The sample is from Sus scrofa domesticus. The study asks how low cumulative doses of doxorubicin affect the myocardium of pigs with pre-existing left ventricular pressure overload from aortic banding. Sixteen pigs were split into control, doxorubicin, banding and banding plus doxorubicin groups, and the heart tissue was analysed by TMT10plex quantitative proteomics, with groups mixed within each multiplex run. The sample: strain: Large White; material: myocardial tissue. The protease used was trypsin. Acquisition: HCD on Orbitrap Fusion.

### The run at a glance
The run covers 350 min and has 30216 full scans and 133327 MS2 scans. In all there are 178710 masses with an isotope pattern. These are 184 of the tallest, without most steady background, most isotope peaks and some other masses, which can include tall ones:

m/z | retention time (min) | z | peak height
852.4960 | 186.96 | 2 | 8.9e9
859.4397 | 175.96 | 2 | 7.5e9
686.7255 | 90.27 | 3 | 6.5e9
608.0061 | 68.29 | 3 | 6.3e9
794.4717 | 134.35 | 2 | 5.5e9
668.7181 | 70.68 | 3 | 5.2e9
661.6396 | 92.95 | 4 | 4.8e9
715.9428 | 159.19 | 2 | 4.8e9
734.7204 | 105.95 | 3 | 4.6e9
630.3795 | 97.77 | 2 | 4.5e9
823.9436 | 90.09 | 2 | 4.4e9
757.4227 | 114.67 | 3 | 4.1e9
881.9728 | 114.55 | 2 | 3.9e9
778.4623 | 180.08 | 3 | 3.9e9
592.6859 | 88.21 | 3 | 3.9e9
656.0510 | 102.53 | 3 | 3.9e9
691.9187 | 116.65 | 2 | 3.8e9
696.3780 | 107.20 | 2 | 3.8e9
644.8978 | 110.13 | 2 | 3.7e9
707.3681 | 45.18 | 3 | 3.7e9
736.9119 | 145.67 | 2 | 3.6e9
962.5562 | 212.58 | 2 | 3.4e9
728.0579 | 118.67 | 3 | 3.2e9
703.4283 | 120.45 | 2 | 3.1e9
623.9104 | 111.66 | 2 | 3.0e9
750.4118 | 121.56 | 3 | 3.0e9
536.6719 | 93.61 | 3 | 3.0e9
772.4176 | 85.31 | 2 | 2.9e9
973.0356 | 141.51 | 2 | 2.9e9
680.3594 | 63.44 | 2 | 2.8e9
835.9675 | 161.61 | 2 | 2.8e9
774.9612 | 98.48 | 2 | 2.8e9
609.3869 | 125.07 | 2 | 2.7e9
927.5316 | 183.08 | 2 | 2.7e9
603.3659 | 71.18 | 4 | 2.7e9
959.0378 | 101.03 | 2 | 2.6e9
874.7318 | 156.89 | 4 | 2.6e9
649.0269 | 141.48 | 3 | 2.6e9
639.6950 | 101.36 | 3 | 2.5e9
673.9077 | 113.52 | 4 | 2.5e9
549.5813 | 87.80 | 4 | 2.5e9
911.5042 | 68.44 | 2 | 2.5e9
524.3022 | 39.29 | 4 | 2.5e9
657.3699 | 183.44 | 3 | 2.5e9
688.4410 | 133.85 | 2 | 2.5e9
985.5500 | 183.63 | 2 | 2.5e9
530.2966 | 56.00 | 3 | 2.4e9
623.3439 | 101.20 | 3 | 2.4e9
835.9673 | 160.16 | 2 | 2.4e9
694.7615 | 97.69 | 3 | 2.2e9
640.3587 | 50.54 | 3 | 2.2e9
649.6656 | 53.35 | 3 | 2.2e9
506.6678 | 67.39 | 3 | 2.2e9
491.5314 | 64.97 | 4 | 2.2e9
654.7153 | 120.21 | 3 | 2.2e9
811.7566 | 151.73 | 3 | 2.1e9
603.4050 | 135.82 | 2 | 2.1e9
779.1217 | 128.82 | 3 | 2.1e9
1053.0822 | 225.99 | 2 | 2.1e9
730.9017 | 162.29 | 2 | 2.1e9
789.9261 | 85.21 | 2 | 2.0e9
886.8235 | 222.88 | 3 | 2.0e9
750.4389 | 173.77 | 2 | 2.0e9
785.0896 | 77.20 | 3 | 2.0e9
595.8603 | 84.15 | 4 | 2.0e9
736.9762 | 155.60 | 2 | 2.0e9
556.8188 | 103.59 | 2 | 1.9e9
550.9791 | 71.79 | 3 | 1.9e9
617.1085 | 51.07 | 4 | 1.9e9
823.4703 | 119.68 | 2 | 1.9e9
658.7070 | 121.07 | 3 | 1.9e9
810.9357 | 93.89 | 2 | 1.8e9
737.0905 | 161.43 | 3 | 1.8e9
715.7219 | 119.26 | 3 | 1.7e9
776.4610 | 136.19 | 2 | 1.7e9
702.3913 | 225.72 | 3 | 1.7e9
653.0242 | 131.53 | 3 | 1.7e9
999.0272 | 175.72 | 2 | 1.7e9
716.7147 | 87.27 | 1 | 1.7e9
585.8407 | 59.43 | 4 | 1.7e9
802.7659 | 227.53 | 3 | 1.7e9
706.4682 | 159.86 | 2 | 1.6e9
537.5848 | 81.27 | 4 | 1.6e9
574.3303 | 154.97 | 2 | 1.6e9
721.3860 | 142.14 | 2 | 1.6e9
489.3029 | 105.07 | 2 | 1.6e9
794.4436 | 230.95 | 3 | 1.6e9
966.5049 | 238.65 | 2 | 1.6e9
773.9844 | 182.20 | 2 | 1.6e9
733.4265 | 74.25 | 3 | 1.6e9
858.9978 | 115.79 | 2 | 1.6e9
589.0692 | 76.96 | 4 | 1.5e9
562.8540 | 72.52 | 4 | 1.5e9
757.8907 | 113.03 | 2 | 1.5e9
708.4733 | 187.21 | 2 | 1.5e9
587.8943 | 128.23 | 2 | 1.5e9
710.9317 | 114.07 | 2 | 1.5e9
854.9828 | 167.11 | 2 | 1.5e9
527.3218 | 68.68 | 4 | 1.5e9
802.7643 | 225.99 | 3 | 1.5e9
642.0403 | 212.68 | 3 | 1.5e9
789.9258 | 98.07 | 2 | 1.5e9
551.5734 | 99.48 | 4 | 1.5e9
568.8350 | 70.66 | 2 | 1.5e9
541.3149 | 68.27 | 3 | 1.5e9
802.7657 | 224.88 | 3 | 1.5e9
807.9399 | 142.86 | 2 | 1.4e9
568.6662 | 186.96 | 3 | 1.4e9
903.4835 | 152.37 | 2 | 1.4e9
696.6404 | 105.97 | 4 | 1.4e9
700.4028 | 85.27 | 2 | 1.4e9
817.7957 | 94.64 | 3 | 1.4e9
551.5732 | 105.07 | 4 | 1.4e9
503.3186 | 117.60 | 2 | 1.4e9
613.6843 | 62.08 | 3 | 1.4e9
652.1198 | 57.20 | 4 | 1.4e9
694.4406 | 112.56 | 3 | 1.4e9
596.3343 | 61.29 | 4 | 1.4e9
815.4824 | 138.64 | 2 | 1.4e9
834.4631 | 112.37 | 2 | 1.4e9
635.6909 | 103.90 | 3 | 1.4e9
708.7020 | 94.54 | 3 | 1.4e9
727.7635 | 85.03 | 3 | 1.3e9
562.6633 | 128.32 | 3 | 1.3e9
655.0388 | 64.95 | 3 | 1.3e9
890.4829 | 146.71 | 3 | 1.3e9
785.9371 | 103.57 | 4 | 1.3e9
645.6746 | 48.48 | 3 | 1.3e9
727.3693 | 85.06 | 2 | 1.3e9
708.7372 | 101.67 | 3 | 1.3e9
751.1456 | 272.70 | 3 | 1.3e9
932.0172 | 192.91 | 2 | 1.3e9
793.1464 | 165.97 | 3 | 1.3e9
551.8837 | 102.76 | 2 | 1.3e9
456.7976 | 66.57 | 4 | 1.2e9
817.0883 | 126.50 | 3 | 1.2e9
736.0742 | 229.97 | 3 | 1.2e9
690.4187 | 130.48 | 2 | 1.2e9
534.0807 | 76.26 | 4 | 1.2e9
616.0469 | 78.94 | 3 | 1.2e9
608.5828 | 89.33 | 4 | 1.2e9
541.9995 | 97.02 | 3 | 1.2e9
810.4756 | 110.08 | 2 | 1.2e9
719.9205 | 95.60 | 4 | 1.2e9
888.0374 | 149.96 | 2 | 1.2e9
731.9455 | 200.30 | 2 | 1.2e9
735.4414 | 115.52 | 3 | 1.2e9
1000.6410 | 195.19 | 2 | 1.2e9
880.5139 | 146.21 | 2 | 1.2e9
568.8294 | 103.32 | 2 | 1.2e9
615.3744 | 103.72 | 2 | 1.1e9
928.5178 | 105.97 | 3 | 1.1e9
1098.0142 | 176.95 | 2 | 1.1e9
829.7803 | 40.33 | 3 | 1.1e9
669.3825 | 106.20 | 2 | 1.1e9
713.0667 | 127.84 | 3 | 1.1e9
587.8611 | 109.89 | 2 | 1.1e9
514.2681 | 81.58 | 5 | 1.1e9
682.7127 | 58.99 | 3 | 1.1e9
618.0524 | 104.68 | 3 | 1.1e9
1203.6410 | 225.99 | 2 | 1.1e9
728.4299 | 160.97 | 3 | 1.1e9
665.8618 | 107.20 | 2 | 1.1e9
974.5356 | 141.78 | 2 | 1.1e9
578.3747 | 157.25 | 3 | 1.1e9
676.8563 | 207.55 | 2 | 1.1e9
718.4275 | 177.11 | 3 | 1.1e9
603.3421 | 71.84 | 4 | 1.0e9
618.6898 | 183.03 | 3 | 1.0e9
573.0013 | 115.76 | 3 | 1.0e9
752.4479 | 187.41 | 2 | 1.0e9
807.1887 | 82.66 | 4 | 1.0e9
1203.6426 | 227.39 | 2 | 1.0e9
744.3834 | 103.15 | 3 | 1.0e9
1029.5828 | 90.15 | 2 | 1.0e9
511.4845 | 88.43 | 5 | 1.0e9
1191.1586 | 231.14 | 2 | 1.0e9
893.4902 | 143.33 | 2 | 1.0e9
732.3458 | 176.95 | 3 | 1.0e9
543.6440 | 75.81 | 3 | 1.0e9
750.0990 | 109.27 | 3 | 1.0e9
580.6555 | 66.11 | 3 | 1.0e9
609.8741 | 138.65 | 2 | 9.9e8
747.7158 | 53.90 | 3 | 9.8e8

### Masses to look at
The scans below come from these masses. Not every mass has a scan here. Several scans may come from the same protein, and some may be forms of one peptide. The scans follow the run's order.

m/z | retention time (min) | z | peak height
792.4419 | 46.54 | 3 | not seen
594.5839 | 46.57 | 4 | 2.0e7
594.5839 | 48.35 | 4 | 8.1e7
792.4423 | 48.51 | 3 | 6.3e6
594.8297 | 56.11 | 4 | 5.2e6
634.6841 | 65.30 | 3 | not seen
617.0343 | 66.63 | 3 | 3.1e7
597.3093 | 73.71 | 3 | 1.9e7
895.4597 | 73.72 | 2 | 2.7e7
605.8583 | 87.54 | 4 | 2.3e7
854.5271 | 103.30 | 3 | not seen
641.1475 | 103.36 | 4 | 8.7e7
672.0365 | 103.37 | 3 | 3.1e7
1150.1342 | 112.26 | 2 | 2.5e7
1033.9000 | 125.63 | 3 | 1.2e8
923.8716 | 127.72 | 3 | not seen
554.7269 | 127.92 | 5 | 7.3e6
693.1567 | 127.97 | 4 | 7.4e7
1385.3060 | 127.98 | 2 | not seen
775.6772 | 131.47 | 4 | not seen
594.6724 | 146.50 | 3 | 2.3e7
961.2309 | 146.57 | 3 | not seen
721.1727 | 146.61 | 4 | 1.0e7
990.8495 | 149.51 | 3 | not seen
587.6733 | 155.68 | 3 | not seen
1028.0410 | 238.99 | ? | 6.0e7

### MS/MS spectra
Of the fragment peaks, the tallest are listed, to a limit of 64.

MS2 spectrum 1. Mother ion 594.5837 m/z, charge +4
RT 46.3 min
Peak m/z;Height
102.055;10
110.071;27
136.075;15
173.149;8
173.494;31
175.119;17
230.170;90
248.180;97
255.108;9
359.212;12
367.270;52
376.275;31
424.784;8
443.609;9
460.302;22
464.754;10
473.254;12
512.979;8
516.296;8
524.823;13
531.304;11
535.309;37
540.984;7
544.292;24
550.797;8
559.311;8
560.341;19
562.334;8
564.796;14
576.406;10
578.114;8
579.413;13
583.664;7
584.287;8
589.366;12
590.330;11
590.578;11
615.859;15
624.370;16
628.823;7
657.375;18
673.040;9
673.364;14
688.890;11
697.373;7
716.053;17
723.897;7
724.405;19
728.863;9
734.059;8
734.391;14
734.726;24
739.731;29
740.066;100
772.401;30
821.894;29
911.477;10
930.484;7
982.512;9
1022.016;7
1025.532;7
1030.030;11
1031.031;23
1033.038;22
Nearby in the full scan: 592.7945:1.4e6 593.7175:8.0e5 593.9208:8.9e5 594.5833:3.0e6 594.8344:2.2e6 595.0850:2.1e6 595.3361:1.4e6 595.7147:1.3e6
Plausible peptides:
#1 [+229.1629]-ENALDRAEQAEADK[+229.1629]K[+229.1629]	toss-up, 50%
#2 [+229.1629]-ENAIDRAEQAEADK[+229.1629]K[+229.1629]	toss-up, 50%
From: Tropomyosin alpha-1 chain (TPM1, P42639)
Labelled peaks for the leading candidate:
ion	m/z
imm E	102.055
cleaved tag	230.170
b1	359.212
y2++	367.270
y1	376.275
y3++	424.784
y4++	460.302
b6++	464.754
b2	473.254
a3	516.296
y5++	524.823
y10+++	535.309
b3	544.292
y6++	560.341
b8++	564.796
precursor-NH3++++	590.330
precursor-NH3++++ isotope	590.578
y7-NH3++	615.859
y7++	624.370
b9++	628.823
b4	657.375
y14+++	673.040
y8++	688.890
y9++	724.405
b11++	728.863
b5	772.401
b13++	821.894
b6-NH3	911.477
b7-NH3	982.512

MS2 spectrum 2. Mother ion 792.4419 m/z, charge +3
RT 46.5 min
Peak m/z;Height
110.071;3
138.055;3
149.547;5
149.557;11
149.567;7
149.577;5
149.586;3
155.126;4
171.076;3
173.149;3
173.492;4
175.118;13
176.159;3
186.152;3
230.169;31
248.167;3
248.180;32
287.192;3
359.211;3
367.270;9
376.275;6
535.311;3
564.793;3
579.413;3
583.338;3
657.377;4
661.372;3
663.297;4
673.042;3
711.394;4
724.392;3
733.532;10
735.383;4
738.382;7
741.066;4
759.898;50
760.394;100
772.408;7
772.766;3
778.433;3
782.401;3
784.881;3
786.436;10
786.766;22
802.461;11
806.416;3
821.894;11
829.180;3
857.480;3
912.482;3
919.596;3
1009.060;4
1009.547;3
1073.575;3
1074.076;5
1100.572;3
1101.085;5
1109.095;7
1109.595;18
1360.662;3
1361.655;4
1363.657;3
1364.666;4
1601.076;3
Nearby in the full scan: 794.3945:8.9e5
Plausible peptides:
#1 [+229.1629]-ENALDRAEQAEADK[+229.1629]K[+229.1629]	toss-up, 50%
#2 [+229.1629]-ENAIDRAEQAEADK[+229.1629]K[+229.1629]	toss-up, 50%
From: Tropomyosin alpha-1 chain (TPM1, P42639)
Labelled peaks for the leading candidate:
ion	m/z
cleaved tag	230.169
b1	359.211
y2++	367.270
y1	376.275
b8++	564.793
b4	657.377
y14+++	673.042
y2	733.532
b5	772.408
precursor-H2O+++	786.436
precursor-NH3+++	786.766
y10++	802.461
b13++	821.894
y4	919.596
y14++	1009.060

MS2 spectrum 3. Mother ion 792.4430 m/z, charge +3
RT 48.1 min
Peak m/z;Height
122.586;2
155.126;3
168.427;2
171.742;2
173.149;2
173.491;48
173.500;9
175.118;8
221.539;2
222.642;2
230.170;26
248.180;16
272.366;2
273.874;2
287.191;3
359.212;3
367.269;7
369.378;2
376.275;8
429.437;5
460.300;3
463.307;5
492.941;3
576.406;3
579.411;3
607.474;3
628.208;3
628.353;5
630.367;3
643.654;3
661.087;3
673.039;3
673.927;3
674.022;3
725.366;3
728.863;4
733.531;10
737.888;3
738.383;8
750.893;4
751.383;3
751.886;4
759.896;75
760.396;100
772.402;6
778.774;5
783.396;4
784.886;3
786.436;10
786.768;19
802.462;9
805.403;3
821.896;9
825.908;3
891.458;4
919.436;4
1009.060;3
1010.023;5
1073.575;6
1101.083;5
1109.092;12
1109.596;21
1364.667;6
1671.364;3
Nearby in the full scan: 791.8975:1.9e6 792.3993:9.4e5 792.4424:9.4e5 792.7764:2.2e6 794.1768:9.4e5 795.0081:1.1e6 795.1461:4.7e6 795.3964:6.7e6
Plausible peptides:
#1 [+229.1629]-ENALDRAEQAEADK[+229.1629]K[+229.1629]	toss-up, 45%
#2 [+229.1629]-ENAIDRAEQAEADK[+229.1629]K[+229.1629]	toss-up, 45%
From: Tropomyosin alpha-1 chain (TPM1, P42639)
Labelled peaks for the leading candidate:
ion	m/z
cleaved tag	230.170
b1	359.212
y2++	367.269
y1	376.275
y4++	460.300
y14+++	673.039
b11++	728.863
y2	733.531
b5	772.402
precursor-H2O+++	786.436
precursor-NH3+++	786.768
y10++	802.462
b13++	821.896
y14++	1009.060

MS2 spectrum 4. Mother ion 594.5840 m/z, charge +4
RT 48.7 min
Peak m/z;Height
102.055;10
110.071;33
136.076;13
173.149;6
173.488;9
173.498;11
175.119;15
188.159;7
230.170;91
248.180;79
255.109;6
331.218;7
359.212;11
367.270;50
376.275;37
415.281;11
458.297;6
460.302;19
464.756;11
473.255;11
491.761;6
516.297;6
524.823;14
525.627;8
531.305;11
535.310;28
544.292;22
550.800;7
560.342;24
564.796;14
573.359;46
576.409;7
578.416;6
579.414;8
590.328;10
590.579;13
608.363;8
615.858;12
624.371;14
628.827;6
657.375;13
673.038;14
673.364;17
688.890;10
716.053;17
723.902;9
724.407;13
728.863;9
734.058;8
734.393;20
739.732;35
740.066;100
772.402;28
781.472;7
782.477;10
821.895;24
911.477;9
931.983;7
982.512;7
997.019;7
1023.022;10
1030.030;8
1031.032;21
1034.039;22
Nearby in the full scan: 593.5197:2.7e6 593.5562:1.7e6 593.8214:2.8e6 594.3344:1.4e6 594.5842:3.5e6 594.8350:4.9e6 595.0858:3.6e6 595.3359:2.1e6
Plausible peptides:
#1 [+229.1629]-ENALDRAEQAEADK[+229.1629]K[+229.1629]	toss-up, 50%
#2 [+229.1629]-ENAIDRAEQAEADK[+229.1629]K[+229.1629]	toss-up, 50%
From: Tropomyosin alpha-1 chain (TPM1, P42639)
Labelled peaks for the leading candidate:
ion	m/z
imm E	102.055
cleaved tag	230.170
a1	331.218
b1	359.212
y2++	367.270
y1	376.275
y4++	460.302
b6++	464.756
b2	473.255
b7-NH3++	491.761
a3	516.297
y5++	524.823
y10+++	535.310
b3	544.292
y6++	560.342
b8++	564.796
precursor-NH3++++	590.328
precursor-NH3++++ isotope	590.579
y7-NH3++	615.858
y7++	624.371
b9++	628.827
b4	657.375
y14+++	673.038
y8++	688.890
y9++	724.407
b11++	728.863
b5	772.402
b13++	821.895
b6-NH3	911.477
b7-NH3	982.512

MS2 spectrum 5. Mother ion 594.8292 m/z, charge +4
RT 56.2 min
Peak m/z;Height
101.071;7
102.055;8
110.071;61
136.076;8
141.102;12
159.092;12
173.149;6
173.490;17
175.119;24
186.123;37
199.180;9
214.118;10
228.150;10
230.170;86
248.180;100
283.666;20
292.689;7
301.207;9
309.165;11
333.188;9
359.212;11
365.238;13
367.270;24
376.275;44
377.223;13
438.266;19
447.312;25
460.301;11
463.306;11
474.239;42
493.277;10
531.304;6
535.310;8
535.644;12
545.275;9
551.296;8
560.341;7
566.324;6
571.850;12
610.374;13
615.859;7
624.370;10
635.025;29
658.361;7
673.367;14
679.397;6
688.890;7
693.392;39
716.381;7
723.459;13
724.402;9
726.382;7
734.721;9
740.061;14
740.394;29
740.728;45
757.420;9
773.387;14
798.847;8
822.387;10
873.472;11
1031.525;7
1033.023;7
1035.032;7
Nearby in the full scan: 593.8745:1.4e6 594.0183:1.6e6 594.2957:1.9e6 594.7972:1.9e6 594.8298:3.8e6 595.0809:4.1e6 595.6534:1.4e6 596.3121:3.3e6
Plausible peptides:
#1 [+229.1629]-EN[+0.9840]ALDRAEQAEADK[+229.1629]K[+229.1629]	toss-up, 50%
#2 [+229.1629]-EN[+0.9840]AIDRAEQAEADK[+229.1629]K[+229.1629]	toss-up, 50%
From: Tropomyosin alpha-1 chain (TPM1, P42639)
Labelled peaks for the leading candidate:
ion	m/z
imm Q	101.071
imm E	102.055
cleaved tag	230.170
b1	359.212
y2++	367.270
y1	376.275
y4++	460.301
b2	474.239
y10+++	535.310
y10+++ isotope	535.644
b3	545.275
y6++	560.341
y7-NH3++	615.859
y7++	624.370
y13+++	635.025
b4	658.361
y14+++	673.367
y8++	688.890
b5	773.387
b13++	822.387

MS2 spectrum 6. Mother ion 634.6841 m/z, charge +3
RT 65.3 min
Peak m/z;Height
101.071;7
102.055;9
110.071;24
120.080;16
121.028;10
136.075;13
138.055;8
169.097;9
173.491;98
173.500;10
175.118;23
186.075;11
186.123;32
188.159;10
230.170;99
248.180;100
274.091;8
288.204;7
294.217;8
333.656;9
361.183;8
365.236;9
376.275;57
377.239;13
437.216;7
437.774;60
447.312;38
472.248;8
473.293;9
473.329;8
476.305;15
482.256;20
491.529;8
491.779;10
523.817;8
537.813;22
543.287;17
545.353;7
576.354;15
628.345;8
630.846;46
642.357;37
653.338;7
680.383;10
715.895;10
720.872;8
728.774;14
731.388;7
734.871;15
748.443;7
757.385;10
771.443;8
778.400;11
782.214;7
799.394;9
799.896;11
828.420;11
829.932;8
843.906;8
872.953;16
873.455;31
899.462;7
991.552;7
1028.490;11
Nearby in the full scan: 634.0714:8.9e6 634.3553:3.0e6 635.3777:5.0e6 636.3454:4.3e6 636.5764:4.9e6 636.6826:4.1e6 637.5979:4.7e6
Plausible peptides:
#1 [+229.1629]-K[+229.1629]ATDAEADVASLN[-17.0265]R	likely, 70%
From: Tropomyosin alpha-1 chain (TPM1, P42639), if the peptide is right
Labelled peaks:
ion	m/z
imm E	102.055
y1	175.118
cleaved tag	230.170
b1++	294.217
b4++	437.774
y4	472.248
b5++	473.293
b6++	537.813
y5	543.287
b8++	630.846
y6	642.357
b9++	680.383
b10++	715.895
y7	757.385
y8	828.420
y10	1028.490

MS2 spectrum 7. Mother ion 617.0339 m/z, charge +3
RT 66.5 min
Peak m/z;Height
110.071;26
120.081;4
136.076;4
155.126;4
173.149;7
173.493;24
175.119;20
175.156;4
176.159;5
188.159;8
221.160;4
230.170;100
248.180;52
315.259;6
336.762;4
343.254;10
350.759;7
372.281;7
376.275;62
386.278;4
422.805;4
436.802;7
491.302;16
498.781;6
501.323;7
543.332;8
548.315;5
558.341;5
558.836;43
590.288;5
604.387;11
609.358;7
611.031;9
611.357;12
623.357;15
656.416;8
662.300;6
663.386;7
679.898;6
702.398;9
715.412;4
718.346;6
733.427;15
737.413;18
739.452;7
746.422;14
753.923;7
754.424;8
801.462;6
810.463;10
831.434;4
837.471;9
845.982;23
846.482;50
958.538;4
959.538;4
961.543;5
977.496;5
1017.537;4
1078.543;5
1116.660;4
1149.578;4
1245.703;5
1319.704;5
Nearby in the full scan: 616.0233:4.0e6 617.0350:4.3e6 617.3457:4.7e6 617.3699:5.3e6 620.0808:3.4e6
Plausible peptides:
#1 [+229.1629]-LK[+229.1629]ATEDELDK[+229.1629]	near certain, 99%
From: Tropomyosin alpha-1 chain (TPM1, P42639)
Labelled peaks:
ion	m/z
cleaved tag	230.170
a1	315.259
b1	343.254
b2++	350.759
y1	376.275
b3++	386.278
b4++	436.802
y2	491.302
b5++	501.323
b6++	558.836
y3	604.387
precursor-H2O+++	611.031
precursor-NH3+++	611.357
b7++	623.357
b8++	679.898
y4-H2O	715.412
y4	733.427
b9++	737.413
y9++	753.923
y9++ isotope	754.424
y5-NH3	831.434
y6	977.496
y7	1078.543
b6	1116.660
y8	1149.578
b7	1245.703

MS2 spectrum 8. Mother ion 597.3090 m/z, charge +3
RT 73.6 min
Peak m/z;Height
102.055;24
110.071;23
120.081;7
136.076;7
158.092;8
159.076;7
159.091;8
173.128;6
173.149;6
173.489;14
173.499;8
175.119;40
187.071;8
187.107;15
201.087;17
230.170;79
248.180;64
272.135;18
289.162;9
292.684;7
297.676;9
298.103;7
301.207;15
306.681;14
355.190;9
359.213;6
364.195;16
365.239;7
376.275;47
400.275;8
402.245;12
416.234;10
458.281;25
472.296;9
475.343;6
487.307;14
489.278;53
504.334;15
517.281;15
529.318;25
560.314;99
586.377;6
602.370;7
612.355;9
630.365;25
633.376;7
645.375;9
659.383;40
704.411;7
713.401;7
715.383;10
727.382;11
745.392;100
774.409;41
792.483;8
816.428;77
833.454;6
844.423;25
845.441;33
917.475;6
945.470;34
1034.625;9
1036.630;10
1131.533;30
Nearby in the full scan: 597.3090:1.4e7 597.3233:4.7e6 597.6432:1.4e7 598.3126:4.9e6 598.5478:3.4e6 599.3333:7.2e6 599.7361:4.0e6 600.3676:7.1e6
Plausible peptides:
#1 [+229.1629]-K[+100.0160]ATDAEADVASLNR	very likely, 90%
From: Tropomyosin alpha-1 chain (TPM1, P42639)
Labelled peaks:
ion	m/z
imm E	102.055
y1-NH3	158.092
int(AS)	159.076
y1	175.119
int(DA)	187.071
int(AE)	201.087
cleaved tag	230.170
y2-NH3	272.135
y2	289.162
b3-H2O++	306.681
b4-H2O++	364.195
y3	402.245
b1	458.281
y4	489.278
b2	529.318
y5	560.314
a3	602.370
b3-H2O	612.355
b3	630.365
y6	659.383
b4-H2O	727.382
b4	745.392
y7	774.409
b5	816.428
y8	845.441
a6	917.475
b6	945.470
b8	1131.533

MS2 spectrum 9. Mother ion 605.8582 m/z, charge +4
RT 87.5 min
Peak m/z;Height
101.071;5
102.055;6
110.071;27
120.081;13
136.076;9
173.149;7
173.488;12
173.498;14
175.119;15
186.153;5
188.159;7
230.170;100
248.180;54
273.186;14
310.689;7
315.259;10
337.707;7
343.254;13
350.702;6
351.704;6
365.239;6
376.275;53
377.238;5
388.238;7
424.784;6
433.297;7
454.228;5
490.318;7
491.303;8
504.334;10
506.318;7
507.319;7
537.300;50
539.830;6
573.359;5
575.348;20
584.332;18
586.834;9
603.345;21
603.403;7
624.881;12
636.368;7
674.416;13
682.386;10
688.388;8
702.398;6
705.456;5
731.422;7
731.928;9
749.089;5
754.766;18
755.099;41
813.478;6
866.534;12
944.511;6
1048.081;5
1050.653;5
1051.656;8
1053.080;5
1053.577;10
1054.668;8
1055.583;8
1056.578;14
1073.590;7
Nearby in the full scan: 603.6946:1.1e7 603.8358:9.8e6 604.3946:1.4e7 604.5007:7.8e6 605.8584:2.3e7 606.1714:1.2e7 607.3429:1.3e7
Plausible peptides:
#1 [+229.1629]-FSRPLQDVVATEK[+229.1629]DK[+229.1629]	near certain, 99%
From: non-specific serine/threonine protein kinase (OBSCN, A0A5G2QZ79)
Labelled peaks:
ion	m/z
imm Q	101.071
imm E	102.055
imm F	120.081
cleaved tag	230.170
b3++	310.689
b4-NH3++	350.702
y1	376.275
b1	377.238
y3++	424.784
int(PLQD)	454.228
y2	491.303
b7++	537.300
y5++	539.830
y6++	575.348
b8++	586.834
b3-NH3	603.345
y7++	624.881
b9++	636.368
y8++	674.416
b14+++	682.386
y9++	731.928
b5-NH3	813.478
b7-H2O	1055.583
b7	1073.590

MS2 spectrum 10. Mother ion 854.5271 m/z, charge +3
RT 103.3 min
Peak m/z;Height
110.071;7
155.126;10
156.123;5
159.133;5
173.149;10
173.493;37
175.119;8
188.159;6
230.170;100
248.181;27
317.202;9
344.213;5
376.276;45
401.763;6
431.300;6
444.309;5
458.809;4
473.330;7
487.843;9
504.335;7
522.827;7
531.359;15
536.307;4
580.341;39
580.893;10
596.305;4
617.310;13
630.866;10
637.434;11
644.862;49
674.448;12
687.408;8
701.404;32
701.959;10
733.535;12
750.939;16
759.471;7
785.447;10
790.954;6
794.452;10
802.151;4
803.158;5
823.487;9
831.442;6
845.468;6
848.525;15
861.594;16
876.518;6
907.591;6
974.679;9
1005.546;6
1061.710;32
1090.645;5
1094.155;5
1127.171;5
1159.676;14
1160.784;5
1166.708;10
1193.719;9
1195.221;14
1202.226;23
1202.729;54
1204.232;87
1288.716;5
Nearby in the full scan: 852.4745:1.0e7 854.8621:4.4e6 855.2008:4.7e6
Plausible peptides:
#1 [+229.1629]-SK[+229.1629]QLEDELVSLQK[+229.1629]K[+229.1629]	near certain, 99%
From: a variant or close relative of Tropomyosin alpha-1 chain (TPM1, P42639)
Labelled peaks:
ion	m/z
cleaved tag	230.170
b1	317.202
y1	376.276
b3++	401.763
y3++	431.300
y4++	487.843
b5++	522.827
y5++	531.359
b6++	580.341
y6++	580.893
y7++	637.434
b7++	644.862
b8++	701.404
y8++	701.959
y2	733.535
b9++	750.939
y9++	759.471
b10-H2O++	785.447
b10++	794.452
precursor-H2O+++	848.525
y3	861.594
y4	974.679
y5	1061.710
b6	1159.676
y6	1160.784
b7	1288.716

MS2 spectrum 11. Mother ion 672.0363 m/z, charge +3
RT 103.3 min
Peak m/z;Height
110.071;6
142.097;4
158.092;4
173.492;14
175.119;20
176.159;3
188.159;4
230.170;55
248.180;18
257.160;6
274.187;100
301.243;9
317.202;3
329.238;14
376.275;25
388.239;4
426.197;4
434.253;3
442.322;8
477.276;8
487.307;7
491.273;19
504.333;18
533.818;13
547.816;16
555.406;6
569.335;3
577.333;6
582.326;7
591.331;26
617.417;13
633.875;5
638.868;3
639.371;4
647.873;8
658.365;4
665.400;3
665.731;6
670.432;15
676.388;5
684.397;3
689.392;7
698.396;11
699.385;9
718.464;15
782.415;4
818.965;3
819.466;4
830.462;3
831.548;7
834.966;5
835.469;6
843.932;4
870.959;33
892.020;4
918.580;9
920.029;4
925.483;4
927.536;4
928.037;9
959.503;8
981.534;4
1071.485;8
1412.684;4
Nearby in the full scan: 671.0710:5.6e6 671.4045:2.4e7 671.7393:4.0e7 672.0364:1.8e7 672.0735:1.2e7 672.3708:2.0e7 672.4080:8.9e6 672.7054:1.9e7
Plausible peptides:
#1 [+229.1629]-VILDC[+57.0215]ELSRPNVDVR	near certain, 99%
From: non-specific serine/threonine protein kinase (OBSCN, A0A5G2QZ79)
Labelled peaks:
ion	m/z
y1-NH3	158.092
y1	175.119
cleaved tag	230.170
y2-NH3	257.160
y2	274.187
a1	301.243
b1	329.238
int(PNVD)	426.197
b2	442.322
b3	555.406
b9++	658.365
b4	670.432
b5	830.462
b13++	870.959
y8-NH3	925.483
b6	959.503

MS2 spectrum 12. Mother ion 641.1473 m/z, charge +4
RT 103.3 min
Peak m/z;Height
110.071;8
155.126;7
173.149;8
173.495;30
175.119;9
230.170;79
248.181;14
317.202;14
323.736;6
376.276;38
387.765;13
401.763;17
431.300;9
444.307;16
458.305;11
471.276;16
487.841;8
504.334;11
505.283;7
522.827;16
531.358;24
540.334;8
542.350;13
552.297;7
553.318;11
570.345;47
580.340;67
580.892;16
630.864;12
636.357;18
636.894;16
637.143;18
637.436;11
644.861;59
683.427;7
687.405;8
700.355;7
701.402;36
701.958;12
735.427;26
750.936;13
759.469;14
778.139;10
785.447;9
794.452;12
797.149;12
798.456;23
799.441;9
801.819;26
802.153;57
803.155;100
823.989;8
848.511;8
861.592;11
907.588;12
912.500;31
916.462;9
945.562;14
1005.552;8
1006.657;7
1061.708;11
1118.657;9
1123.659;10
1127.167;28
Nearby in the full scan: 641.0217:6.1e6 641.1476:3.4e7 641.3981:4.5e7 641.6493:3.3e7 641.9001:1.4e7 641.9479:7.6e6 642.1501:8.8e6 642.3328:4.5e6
Same neutral mass as scan 10, at another charge and at about the same time. Shared peaks include scan 10's y3++, y4++, y5, y5++, y6++, y7++, y8++ and y9++.
Plausible peptides:
#1 [+229.1629]-SK[+229.1629]QLEDELVSLQK[+229.1629]K[+229.1629]	near certain, 98%
From: a variant or close relative of Tropomyosin alpha-1 chain (TPM1, P42639)
Labelled peaks:
ion	m/z
cleaved tag	230.170
b1	317.202
y1	376.276
b3++	401.763
y3++	431.300
b4++	458.305
y4++	487.841
b5++	522.827
y5++	531.358
b6++	580.340
y6++	580.892
precursor-NH3++++	636.894
precursor-NH3++++ isotope	637.143
y7++	637.436
b7++	644.861
b8++	701.402
y8++	701.958
b9++	750.936
y9++	759.469
b10-H2O++	785.447
b10++	794.452
y10++	823.989
y3	861.592
y5	1061.708
Likely co-fragmented peptide: [+229.1629]-SPGVIDNPLVM[+15.9949]HQLR (3+, m/z 641.02): y1 175.119, b3 471.276, y4 553.318, b4 570.345, b5 683.427, y5 700.355, b6 798.456, b7 912.500

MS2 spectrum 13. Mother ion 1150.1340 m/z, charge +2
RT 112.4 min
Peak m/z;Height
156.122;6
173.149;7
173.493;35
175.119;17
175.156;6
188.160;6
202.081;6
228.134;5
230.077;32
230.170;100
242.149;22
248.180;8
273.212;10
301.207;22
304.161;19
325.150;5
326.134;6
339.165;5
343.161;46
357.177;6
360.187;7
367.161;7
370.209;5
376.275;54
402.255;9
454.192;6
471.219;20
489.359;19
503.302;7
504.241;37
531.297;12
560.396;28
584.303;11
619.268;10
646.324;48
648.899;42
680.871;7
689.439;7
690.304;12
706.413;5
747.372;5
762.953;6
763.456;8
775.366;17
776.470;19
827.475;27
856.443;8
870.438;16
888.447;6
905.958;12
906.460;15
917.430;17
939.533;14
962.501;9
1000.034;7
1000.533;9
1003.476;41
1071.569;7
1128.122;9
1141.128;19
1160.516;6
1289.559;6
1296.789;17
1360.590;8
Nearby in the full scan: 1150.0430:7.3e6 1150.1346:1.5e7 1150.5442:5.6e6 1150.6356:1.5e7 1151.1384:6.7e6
Plausible peptides:
#1 [+229.1629]-ATEDELDK[+229.1629]YSEALK[+229.1629]	near certain, 99%
From: a variant or close relative of Tropomyosin alpha-1 chain (TPM1, P42639)
Labelled peaks:
ion	m/z
cleaved tag	230.170
a1	273.212
b1	301.207
y1	376.275
b2	402.255
y2	489.359
a3	503.302
b3	531.297
y3	560.396
b4	646.324
y7++	648.899
b8++	680.871
y4	689.439
y8++	706.413
a5	747.372
y9++	762.953
y9++ isotope	763.456
b5	775.366
y5	776.470
y10++	827.475
b11++	870.438
b6	888.447
b12++	905.958
b12++ isotope	906.460
y6	939.533
b13++	962.501
y13++	1000.034
y13++ isotope	1000.533
b7	1003.476
precursor-H2O++	1141.128
y7	1296.789

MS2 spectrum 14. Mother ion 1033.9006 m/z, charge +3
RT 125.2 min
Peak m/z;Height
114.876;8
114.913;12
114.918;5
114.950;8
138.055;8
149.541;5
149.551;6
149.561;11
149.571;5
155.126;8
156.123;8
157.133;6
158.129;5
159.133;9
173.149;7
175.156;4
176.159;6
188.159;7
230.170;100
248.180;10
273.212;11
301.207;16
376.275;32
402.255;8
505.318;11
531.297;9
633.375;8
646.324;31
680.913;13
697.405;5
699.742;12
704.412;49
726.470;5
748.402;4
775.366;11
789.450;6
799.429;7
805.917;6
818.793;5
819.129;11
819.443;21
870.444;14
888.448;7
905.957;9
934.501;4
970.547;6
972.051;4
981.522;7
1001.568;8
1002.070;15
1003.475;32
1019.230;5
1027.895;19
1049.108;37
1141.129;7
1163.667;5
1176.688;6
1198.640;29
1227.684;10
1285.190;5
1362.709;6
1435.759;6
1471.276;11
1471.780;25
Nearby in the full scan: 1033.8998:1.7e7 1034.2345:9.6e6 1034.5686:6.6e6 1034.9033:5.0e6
Compared with scan 13, the neutral mass is about 800.43 Da heavier. Recurring here: that scan's b3, b4, b5, b6, b7, b11++, b12++ and y1. Shifted by that mass, divided by the ion's charge: that scan's b13++ to 1362.709 (b18++ here), y7++ to 1049.108 (y12++ here), y10++ to 1227.684 (y15++ here).
Plausible peptides:
#1 [+229.1629]-ATEDELDK[+229.1629]YSEALK[+229.1629]DAQEK[+229.1629]	near certain, 99%
From: a variant or close relative of Tropomyosin alpha-1 chain (TPM1, P42639)
Labelled peaks:
ion	m/z
cleaved tag	230.170
a1	273.212
b1	301.207
y1	376.275
b2	402.255
y2	505.318
b3	531.297
y3	633.375
b4	646.324
y8++	680.913
y4	704.412
b5	775.366
b10++	805.917
y5	819.443
b11++	870.444
b6	888.448
b12++	905.957
b7	1003.475
precursor-H2O+++	1027.895
y12++	1049.108
b14++	1141.129
y6	1176.688
b15++	1198.640
y15++	1227.684
y16++	1285.190
b18++	1362.709

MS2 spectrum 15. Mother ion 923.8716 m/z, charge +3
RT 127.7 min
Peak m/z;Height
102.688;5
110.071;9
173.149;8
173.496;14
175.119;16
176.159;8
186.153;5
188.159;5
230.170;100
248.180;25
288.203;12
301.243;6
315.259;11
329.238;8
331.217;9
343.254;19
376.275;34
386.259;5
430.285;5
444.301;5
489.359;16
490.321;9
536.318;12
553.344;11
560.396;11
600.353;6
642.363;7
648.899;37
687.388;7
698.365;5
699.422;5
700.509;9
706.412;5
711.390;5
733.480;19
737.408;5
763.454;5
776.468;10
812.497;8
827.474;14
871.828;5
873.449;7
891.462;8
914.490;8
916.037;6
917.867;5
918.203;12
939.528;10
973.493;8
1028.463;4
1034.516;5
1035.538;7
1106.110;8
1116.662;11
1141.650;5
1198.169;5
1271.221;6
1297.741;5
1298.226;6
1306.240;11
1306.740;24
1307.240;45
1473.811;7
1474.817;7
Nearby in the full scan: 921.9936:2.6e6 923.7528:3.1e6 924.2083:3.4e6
Relative to scan 13, the neutral mass is about 470.34 Da heavier. Recurring here: that scan's y1, y2, y3, y5, y6, y7++, y8++ and y10++. Moved by the same mass, divided by the ion's charge: scan 13's b4 to 1116.662 (b6 here), b7 to 1473.811 (b9 here), b8++ to 916.037 (b10++ here).
Plausible peptides:
#1 [+229.1629]-LK[+229.1629]ATEDELDK[+229.1629]YSEALK[+229.1629]	near certain, 99%
From: a variant or close relative of Tropomyosin alpha-1 chain (TPM1, P42639)
Labelled peaks:
ion	m/z
cleaved tag	230.170
a1	315.259
b1	343.254
y1	376.275
y2	489.359
y3	560.396
y7++	648.899
b2	700.509
y8++	706.412
b9++	737.408
y5	776.468
y10++	827.474
b10++	916.037
precursor-H2O+++	917.867
precursor-NH3+++	918.203
y6	939.528
y14++	1035.538
b6	1116.662
b9	1473.811
b9 isotope	1474.817

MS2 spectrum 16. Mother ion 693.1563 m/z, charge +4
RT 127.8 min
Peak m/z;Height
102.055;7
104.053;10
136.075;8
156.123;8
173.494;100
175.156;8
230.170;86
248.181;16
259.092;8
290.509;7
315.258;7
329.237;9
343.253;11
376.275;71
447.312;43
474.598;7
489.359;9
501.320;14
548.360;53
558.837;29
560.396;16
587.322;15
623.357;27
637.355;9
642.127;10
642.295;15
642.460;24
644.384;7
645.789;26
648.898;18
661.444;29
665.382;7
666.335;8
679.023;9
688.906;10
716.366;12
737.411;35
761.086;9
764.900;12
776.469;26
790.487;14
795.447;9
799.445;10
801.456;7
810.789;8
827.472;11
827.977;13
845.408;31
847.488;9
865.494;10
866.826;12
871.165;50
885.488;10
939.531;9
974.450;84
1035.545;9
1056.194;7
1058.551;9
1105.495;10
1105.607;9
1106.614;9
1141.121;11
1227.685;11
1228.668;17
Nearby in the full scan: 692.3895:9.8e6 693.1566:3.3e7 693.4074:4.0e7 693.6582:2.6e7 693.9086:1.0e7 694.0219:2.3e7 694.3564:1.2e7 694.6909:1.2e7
Same neutral mass as scan 15, in a different charge state and at about the same time. Shared peaks include scan 15's y1, y2, y3, y5, y6, y7++, y10++ and y14++.
Plausible peptides:
#1 [+229.1629]-LK[+229.1629]ATEDELDK[+229.1629]YSEALK[+229.1629]	near certain, 99%
From: a variant or close relative of Tropomyosin alpha-1 chain (TPM1, P42639)
Labelled peaks:
ion	m/z
imm E	102.055
imm Y	136.075
cleaved tag	230.170
a1	315.258
b1	343.253
y1	376.275
y2	489.359
b5++	501.320
b6++	558.837
y3	560.396
b7++	623.357
y7++	648.898
b11+++	665.382
precursor-NH3++++	688.906
b9++	737.411
b14+++	761.086
y5	776.469
y10++	827.472
y10++ isotope	827.977
y6	939.531
y14++	1035.545
b13++	1105.607
b14++	1141.121
b7-H2O	1227.685
b7-NH3	1228.668
Likely co-fragmented peptide: [+229.1629]-LEDEEEMNAELTAK[+229.1629] (3+, m/z 694.02): y2 447.312, y3 548.360, b3 587.322, y4 661.444, b4 716.366, y5 790.487, b5 845.408, b6 974.450, b7 1105.495

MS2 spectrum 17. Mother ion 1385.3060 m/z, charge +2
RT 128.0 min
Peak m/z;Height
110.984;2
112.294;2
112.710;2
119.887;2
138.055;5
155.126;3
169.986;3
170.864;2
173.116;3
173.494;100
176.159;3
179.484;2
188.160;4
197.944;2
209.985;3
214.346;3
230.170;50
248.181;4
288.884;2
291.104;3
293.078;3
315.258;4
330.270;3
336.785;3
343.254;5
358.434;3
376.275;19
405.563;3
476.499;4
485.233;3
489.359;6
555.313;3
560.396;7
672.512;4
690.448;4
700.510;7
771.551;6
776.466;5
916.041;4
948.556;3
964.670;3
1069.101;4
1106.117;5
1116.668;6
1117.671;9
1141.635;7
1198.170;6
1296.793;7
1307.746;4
The same neutral mass as scan 16, in a different charge state and at about the same time. Shared peaks include scan 16's b1, y1, y2, y3 and y5.
Plausible peptides:
#1 [+229.1629]-LK[+229.1629]ATEDELDK[+229.1629]YSEALK[+229.1629]	near certain, 99%
From: a variant or close relative of Tropomyosin alpha-1 chain (TPM1, P42639)
Labelled peaks:
ion	m/z
cleaved tag	230.170
a1	315.258
b1	343.254
y1	376.275
y2	489.359
y3	560.396
a2	672.512
b2	700.510
b3	771.551
y5	776.466
b10++	916.041
b6	1116.668
b6 isotope	1117.671
y7	1296.793

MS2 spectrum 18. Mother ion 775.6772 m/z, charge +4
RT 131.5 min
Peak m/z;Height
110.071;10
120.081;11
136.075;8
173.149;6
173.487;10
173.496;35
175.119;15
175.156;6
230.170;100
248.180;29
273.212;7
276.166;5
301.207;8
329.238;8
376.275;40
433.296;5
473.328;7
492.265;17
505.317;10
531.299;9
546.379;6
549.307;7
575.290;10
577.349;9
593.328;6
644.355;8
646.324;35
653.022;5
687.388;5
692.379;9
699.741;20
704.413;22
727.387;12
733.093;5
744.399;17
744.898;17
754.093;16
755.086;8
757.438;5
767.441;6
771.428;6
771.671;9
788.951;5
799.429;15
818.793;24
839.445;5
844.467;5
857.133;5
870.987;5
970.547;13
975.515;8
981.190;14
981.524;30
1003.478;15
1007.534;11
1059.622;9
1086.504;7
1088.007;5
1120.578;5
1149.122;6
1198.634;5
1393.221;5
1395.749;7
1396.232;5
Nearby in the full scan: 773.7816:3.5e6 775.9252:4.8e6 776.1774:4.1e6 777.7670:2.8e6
Same neutral mass as scan 14, at another charge, but 6 min later. The peaks in common include scan 14's b1, b3, b4, b7, b15++, y1, y2 and y4.
Plausible peptides:
#1 [+229.1629]-ATEDELDK[+229.1629]YSEALK[+229.1629]DAQEK[+229.1629]	very likely, 90%
From: a variant or close relative of Tropomyosin alpha-1 chain (TPM1, P42639)
Labelled peaks:
ion	m/z
imm Y	136.075
cleaved tag	230.170
a1	273.212
b1	301.207
y1	376.275
y2	505.317
b3	531.299
b4	646.324
y4-NH3	687.388
y12+++	699.741
y4	704.413
y10++	788.951
b15+++	799.429
y15+++	818.793
y16+++	857.133
b7	1003.478
b15++	1198.634

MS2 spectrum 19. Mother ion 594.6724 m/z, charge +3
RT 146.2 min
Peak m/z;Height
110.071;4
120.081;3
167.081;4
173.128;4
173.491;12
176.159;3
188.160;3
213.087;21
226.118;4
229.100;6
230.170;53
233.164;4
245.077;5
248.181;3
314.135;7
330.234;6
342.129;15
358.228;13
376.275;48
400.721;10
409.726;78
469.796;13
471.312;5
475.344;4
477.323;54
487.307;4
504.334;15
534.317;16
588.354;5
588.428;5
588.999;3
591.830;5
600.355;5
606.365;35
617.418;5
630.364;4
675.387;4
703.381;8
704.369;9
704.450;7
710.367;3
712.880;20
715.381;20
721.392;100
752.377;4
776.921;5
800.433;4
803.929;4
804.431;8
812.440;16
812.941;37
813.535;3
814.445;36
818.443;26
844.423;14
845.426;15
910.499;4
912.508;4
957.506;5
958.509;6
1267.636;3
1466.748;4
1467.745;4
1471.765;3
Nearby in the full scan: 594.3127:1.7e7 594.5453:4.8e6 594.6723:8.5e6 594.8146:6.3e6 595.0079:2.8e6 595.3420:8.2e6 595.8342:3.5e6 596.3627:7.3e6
Plausible peptides: unidentified

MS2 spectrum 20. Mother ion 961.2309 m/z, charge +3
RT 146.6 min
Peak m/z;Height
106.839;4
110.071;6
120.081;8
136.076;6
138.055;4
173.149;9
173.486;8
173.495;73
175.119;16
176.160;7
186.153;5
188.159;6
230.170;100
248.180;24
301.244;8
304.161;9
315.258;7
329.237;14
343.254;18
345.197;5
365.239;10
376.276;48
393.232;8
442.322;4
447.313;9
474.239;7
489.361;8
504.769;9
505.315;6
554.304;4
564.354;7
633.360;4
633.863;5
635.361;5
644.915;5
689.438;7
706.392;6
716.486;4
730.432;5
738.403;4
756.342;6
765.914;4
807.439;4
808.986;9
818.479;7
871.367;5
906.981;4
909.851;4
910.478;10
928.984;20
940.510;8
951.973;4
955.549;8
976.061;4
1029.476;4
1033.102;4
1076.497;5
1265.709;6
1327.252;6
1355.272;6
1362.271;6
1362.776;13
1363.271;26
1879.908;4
Plausible peptides:
#1 [+229.1629]-YSEALK[+229.1629]DAQEK[+229.1629]LELAEK[+229.1629]	near certain, 99%
From: a variant or close relative of Tropomyosin alpha-1 chain (TPM1, P42639)
Labelled peaks:
ion	m/z
imm Y	136.076
cleaved tag	230.170
a1	365.239
y1	376.276
b1	393.232
y2	505.315
b7++	633.360
b7++ isotope	633.863
y7++	644.915
y4	689.438
y10++	808.986
y5	818.479
precursor-NH3+++	955.549
b11++	976.061
b7	1265.709

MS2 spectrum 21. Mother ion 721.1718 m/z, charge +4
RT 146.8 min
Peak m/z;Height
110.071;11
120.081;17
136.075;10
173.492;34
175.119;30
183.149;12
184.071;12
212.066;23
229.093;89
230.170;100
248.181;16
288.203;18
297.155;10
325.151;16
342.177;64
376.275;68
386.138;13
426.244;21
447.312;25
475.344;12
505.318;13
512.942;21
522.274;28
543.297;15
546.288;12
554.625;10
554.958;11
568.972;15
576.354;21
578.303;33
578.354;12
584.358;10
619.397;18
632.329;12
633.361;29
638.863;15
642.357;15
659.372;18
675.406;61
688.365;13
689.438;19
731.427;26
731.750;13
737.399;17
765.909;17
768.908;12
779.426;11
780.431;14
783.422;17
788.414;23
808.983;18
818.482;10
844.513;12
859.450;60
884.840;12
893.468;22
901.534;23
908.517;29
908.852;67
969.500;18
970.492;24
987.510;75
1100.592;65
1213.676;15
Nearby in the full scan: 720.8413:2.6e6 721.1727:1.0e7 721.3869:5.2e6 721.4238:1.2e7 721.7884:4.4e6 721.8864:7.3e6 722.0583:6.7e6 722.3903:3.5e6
Same neutral mass as scan 20, in a different charge state and at about the same time. Shared peaks include that scan's b7++, y1, y2, y4, y5 and y10++.
Plausible peptides:
#1 [+229.1629]-YSEALK[+229.1629]DAQEK[+229.1629]LELAEK[+229.1629]	very likely, 90%
From: a variant or close relative of Tropomyosin alpha-1 chain (TPM1, P42639)
Labelled peaks:
ion	m/z
imm Y	136.075
cleaved tag	230.170
y1	376.275
y2	505.318
y3	576.354
b7++	633.361
y4	689.438
b13+++	731.750
y10++	808.983
y5	818.482
Likely co-fragmented peptide: [+229.1629]-TPVGFIGVGNM[+15.9949]GNPMAK[+229.1629] (3+, m/z 722.06): y2 447.312, y3 578.354, b4 584.358, y4 675.406, b5 731.427, b6 844.513, b7 901.534

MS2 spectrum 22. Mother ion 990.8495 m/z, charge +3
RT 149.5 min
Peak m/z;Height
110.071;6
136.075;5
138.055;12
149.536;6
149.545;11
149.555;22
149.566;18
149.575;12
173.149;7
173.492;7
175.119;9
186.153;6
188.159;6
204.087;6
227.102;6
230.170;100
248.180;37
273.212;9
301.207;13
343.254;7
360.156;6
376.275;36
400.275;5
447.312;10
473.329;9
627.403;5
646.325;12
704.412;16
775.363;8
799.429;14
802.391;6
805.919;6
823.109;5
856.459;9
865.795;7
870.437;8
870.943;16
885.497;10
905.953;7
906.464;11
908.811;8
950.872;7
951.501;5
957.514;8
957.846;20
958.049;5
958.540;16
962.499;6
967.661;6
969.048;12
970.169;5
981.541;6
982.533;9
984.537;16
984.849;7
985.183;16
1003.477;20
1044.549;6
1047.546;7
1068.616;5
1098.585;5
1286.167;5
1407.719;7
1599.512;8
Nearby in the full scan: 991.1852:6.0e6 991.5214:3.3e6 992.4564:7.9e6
Against scan 18, this peptide measures about 129.15 Da lighter. The peaks in common include scan 18's b1, b4, b7, y1 and y4.
Plausible peptides:
#1 [+229.1629]-ATEDELDK[+229.1629]YSEALK[+100.0160]DAQEK[+229.1629]	likely, 80%
From: a variant or close relative of Tropomyosin alpha-1 chain (TPM1, P42639), if the peptide is right
Labelled peaks:
ion	m/z
imm Y	136.075
cleaved tag	230.170
a1	273.212
b1	301.207
y1	376.275
b4	646.325
y4	704.412
b5	775.363
b10++	805.919
b11++	870.437
b11++ isotope	870.943
b12++	905.953
b13++	962.499
y12++	984.537
precursor-H2O+++	984.849
precursor-NH3+++	985.183
b7	1003.477
y6	1047.546
y14++	1098.585

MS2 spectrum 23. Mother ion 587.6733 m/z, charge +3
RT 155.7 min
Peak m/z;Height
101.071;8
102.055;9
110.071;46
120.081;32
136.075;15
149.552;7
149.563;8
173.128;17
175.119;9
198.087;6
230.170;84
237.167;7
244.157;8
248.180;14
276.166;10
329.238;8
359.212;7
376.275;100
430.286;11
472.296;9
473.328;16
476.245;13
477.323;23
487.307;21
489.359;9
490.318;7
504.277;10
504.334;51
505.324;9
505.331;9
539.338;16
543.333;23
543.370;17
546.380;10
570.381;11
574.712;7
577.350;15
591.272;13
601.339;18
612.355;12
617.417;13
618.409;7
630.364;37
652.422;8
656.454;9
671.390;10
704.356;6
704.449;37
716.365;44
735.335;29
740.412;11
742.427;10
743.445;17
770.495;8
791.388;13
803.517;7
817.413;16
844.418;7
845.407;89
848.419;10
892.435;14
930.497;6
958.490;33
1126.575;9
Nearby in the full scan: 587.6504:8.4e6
Plausible peptides:
#1 [+229.1629]-Q[+0.9840]LEDELVSLQK[+229.1629]	near certain, 99%
From: a variant or close relative of Tropomyosin alpha-1 chain (TPM1, P42639)
Labelled peaks:
ion	m/z
imm Q	101.071
imm E	102.055
cleaved tag	230.170
y2-NH3++	244.157
b1	359.212
y1	376.275
b2	472.296
y2-NH3	487.307
y2	504.334
b3	601.339
y3	617.417
y4	704.449
b4	716.365
y5	803.517
a5	817.413
b5	845.407
a6	930.497
b6	958.490
b8-H2O	1126.575

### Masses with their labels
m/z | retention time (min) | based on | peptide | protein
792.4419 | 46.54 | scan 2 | [+229.1629]-ENALDRAEQAEADK[+229.1629]K[+229.1629] (I or L uncertain) | TPM1
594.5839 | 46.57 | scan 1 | [+229.1629]-ENALDRAEQAEADK[+229.1629]K[+229.1629] (I or L uncertain) | TPM1
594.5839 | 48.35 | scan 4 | [+229.1629]-ENALDRAEQAEADK[+229.1629]K[+229.1629] (I or L uncertain) | TPM1
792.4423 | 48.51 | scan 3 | [+229.1629]-ENALDRAEQAEADK[+229.1629]K[+229.1629] (I or L uncertain) | TPM1
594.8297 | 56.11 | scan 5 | [+229.1629]-EN[+0.9840]ALDRAEQAEADK[+229.1629]K[+229.1629] (I or L uncertain) | TPM1
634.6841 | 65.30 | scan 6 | [+229.1629]-K[+229.1629]ATDAEADVASLN[-17.0265]R (uncertain) | TPM1, if the peptide is right
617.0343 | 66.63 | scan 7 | [+229.1629]-LK[+229.1629]ATEDELDK[+229.1629] | TPM1
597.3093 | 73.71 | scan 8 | [+229.1629]-K[+100.0160]ATDAEADVASLNR | TPM1
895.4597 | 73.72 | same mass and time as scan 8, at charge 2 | [+229.1629]-K[+100.0160]ATDAEADVASLNR | TPM1
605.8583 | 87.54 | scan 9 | [+229.1629]-FSRPLQDVVATEK[+229.1629]DK[+229.1629] | OBSCN
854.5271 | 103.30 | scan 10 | [+229.1629]-SK[+229.1629]QLEDELVSLQK[+229.1629]K[+229.1629] | a variant or close relative of TPM1
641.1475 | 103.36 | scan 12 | [+229.1629]-SK[+229.1629]QLEDELVSLQK[+229.1629]K[+229.1629] | a variant or close relative of TPM1
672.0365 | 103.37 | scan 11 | [+229.1629]-VILDC[+57.0215]ELSRPNVDVR | OBSCN
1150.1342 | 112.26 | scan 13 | [+229.1629]-ATEDELDK[+229.1629]YSEALK[+229.1629] | a variant or close relative of TPM1
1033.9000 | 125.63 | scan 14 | [+229.1629]-ATEDELDK[+229.1629]YSEALK[+229.1629]DAQEK[+229.1629] | a variant or close relative of TPM1
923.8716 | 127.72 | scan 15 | [+229.1629]-LK[+229.1629]ATEDELDK[+229.1629]YSEALK[+229.1629] | a variant or close relative of TPM1
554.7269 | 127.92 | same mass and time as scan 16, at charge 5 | [+229.1629]-LK[+229.1629]ATEDELDK[+229.1629]YSEALK[+229.1629] | a variant or close relative of TPM1
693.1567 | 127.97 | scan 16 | [+229.1629]-LK[+229.1629]ATEDELDK[+229.1629]YSEALK[+229.1629] | a variant or close relative of TPM1
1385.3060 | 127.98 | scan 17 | [+229.1629]-LK[+229.1629]ATEDELDK[+229.1629]YSEALK[+229.1629] | a variant or close relative of TPM1
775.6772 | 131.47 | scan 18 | [+229.1629]-ATEDELDK[+229.1629]YSEALK[+229.1629]DAQEK[+229.1629] | a variant or close relative of TPM1
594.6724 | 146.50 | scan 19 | not assigned | -
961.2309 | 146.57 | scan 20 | [+229.1629]-YSEALK[+229.1629]DAQEK[+229.1629]LELAEK[+229.1629] | a variant or close relative of TPM1
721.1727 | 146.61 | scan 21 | [+229.1629]-YSEALK[+229.1629]DAQEK[+229.1629]LELAEK[+229.1629] | a variant or close relative of TPM1
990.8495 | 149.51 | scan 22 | [+229.1629]-ATEDELDK[+229.1629]YSEALK[+100.0160]DAQEK[+229.1629] (uncertain) | a variant or close relative of TPM1, if the peptide is right
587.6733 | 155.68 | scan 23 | [+229.1629]-Q[+0.9840]LEDELVSLQK[+229.1629] | a variant or close relative of TPM1
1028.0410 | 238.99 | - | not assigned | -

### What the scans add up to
- Scans 1, 2, 3, 4, 5, 7, 8, 10, 12, 13, 14, 15, 16, 17, 18, 20, 21 and 23: 9 peptides of Tropomyosin alpha-1 chain (TPM1, P42639) or of its close relatives. Scans 6 and 22 may belong here too.
- Scans 9 and 11: 2 peptides of non-specific serine/threonine protein kinase (OBSCN, A0A5G2QZ79). These scans cover residues 2480-2509 of its 7182 residues.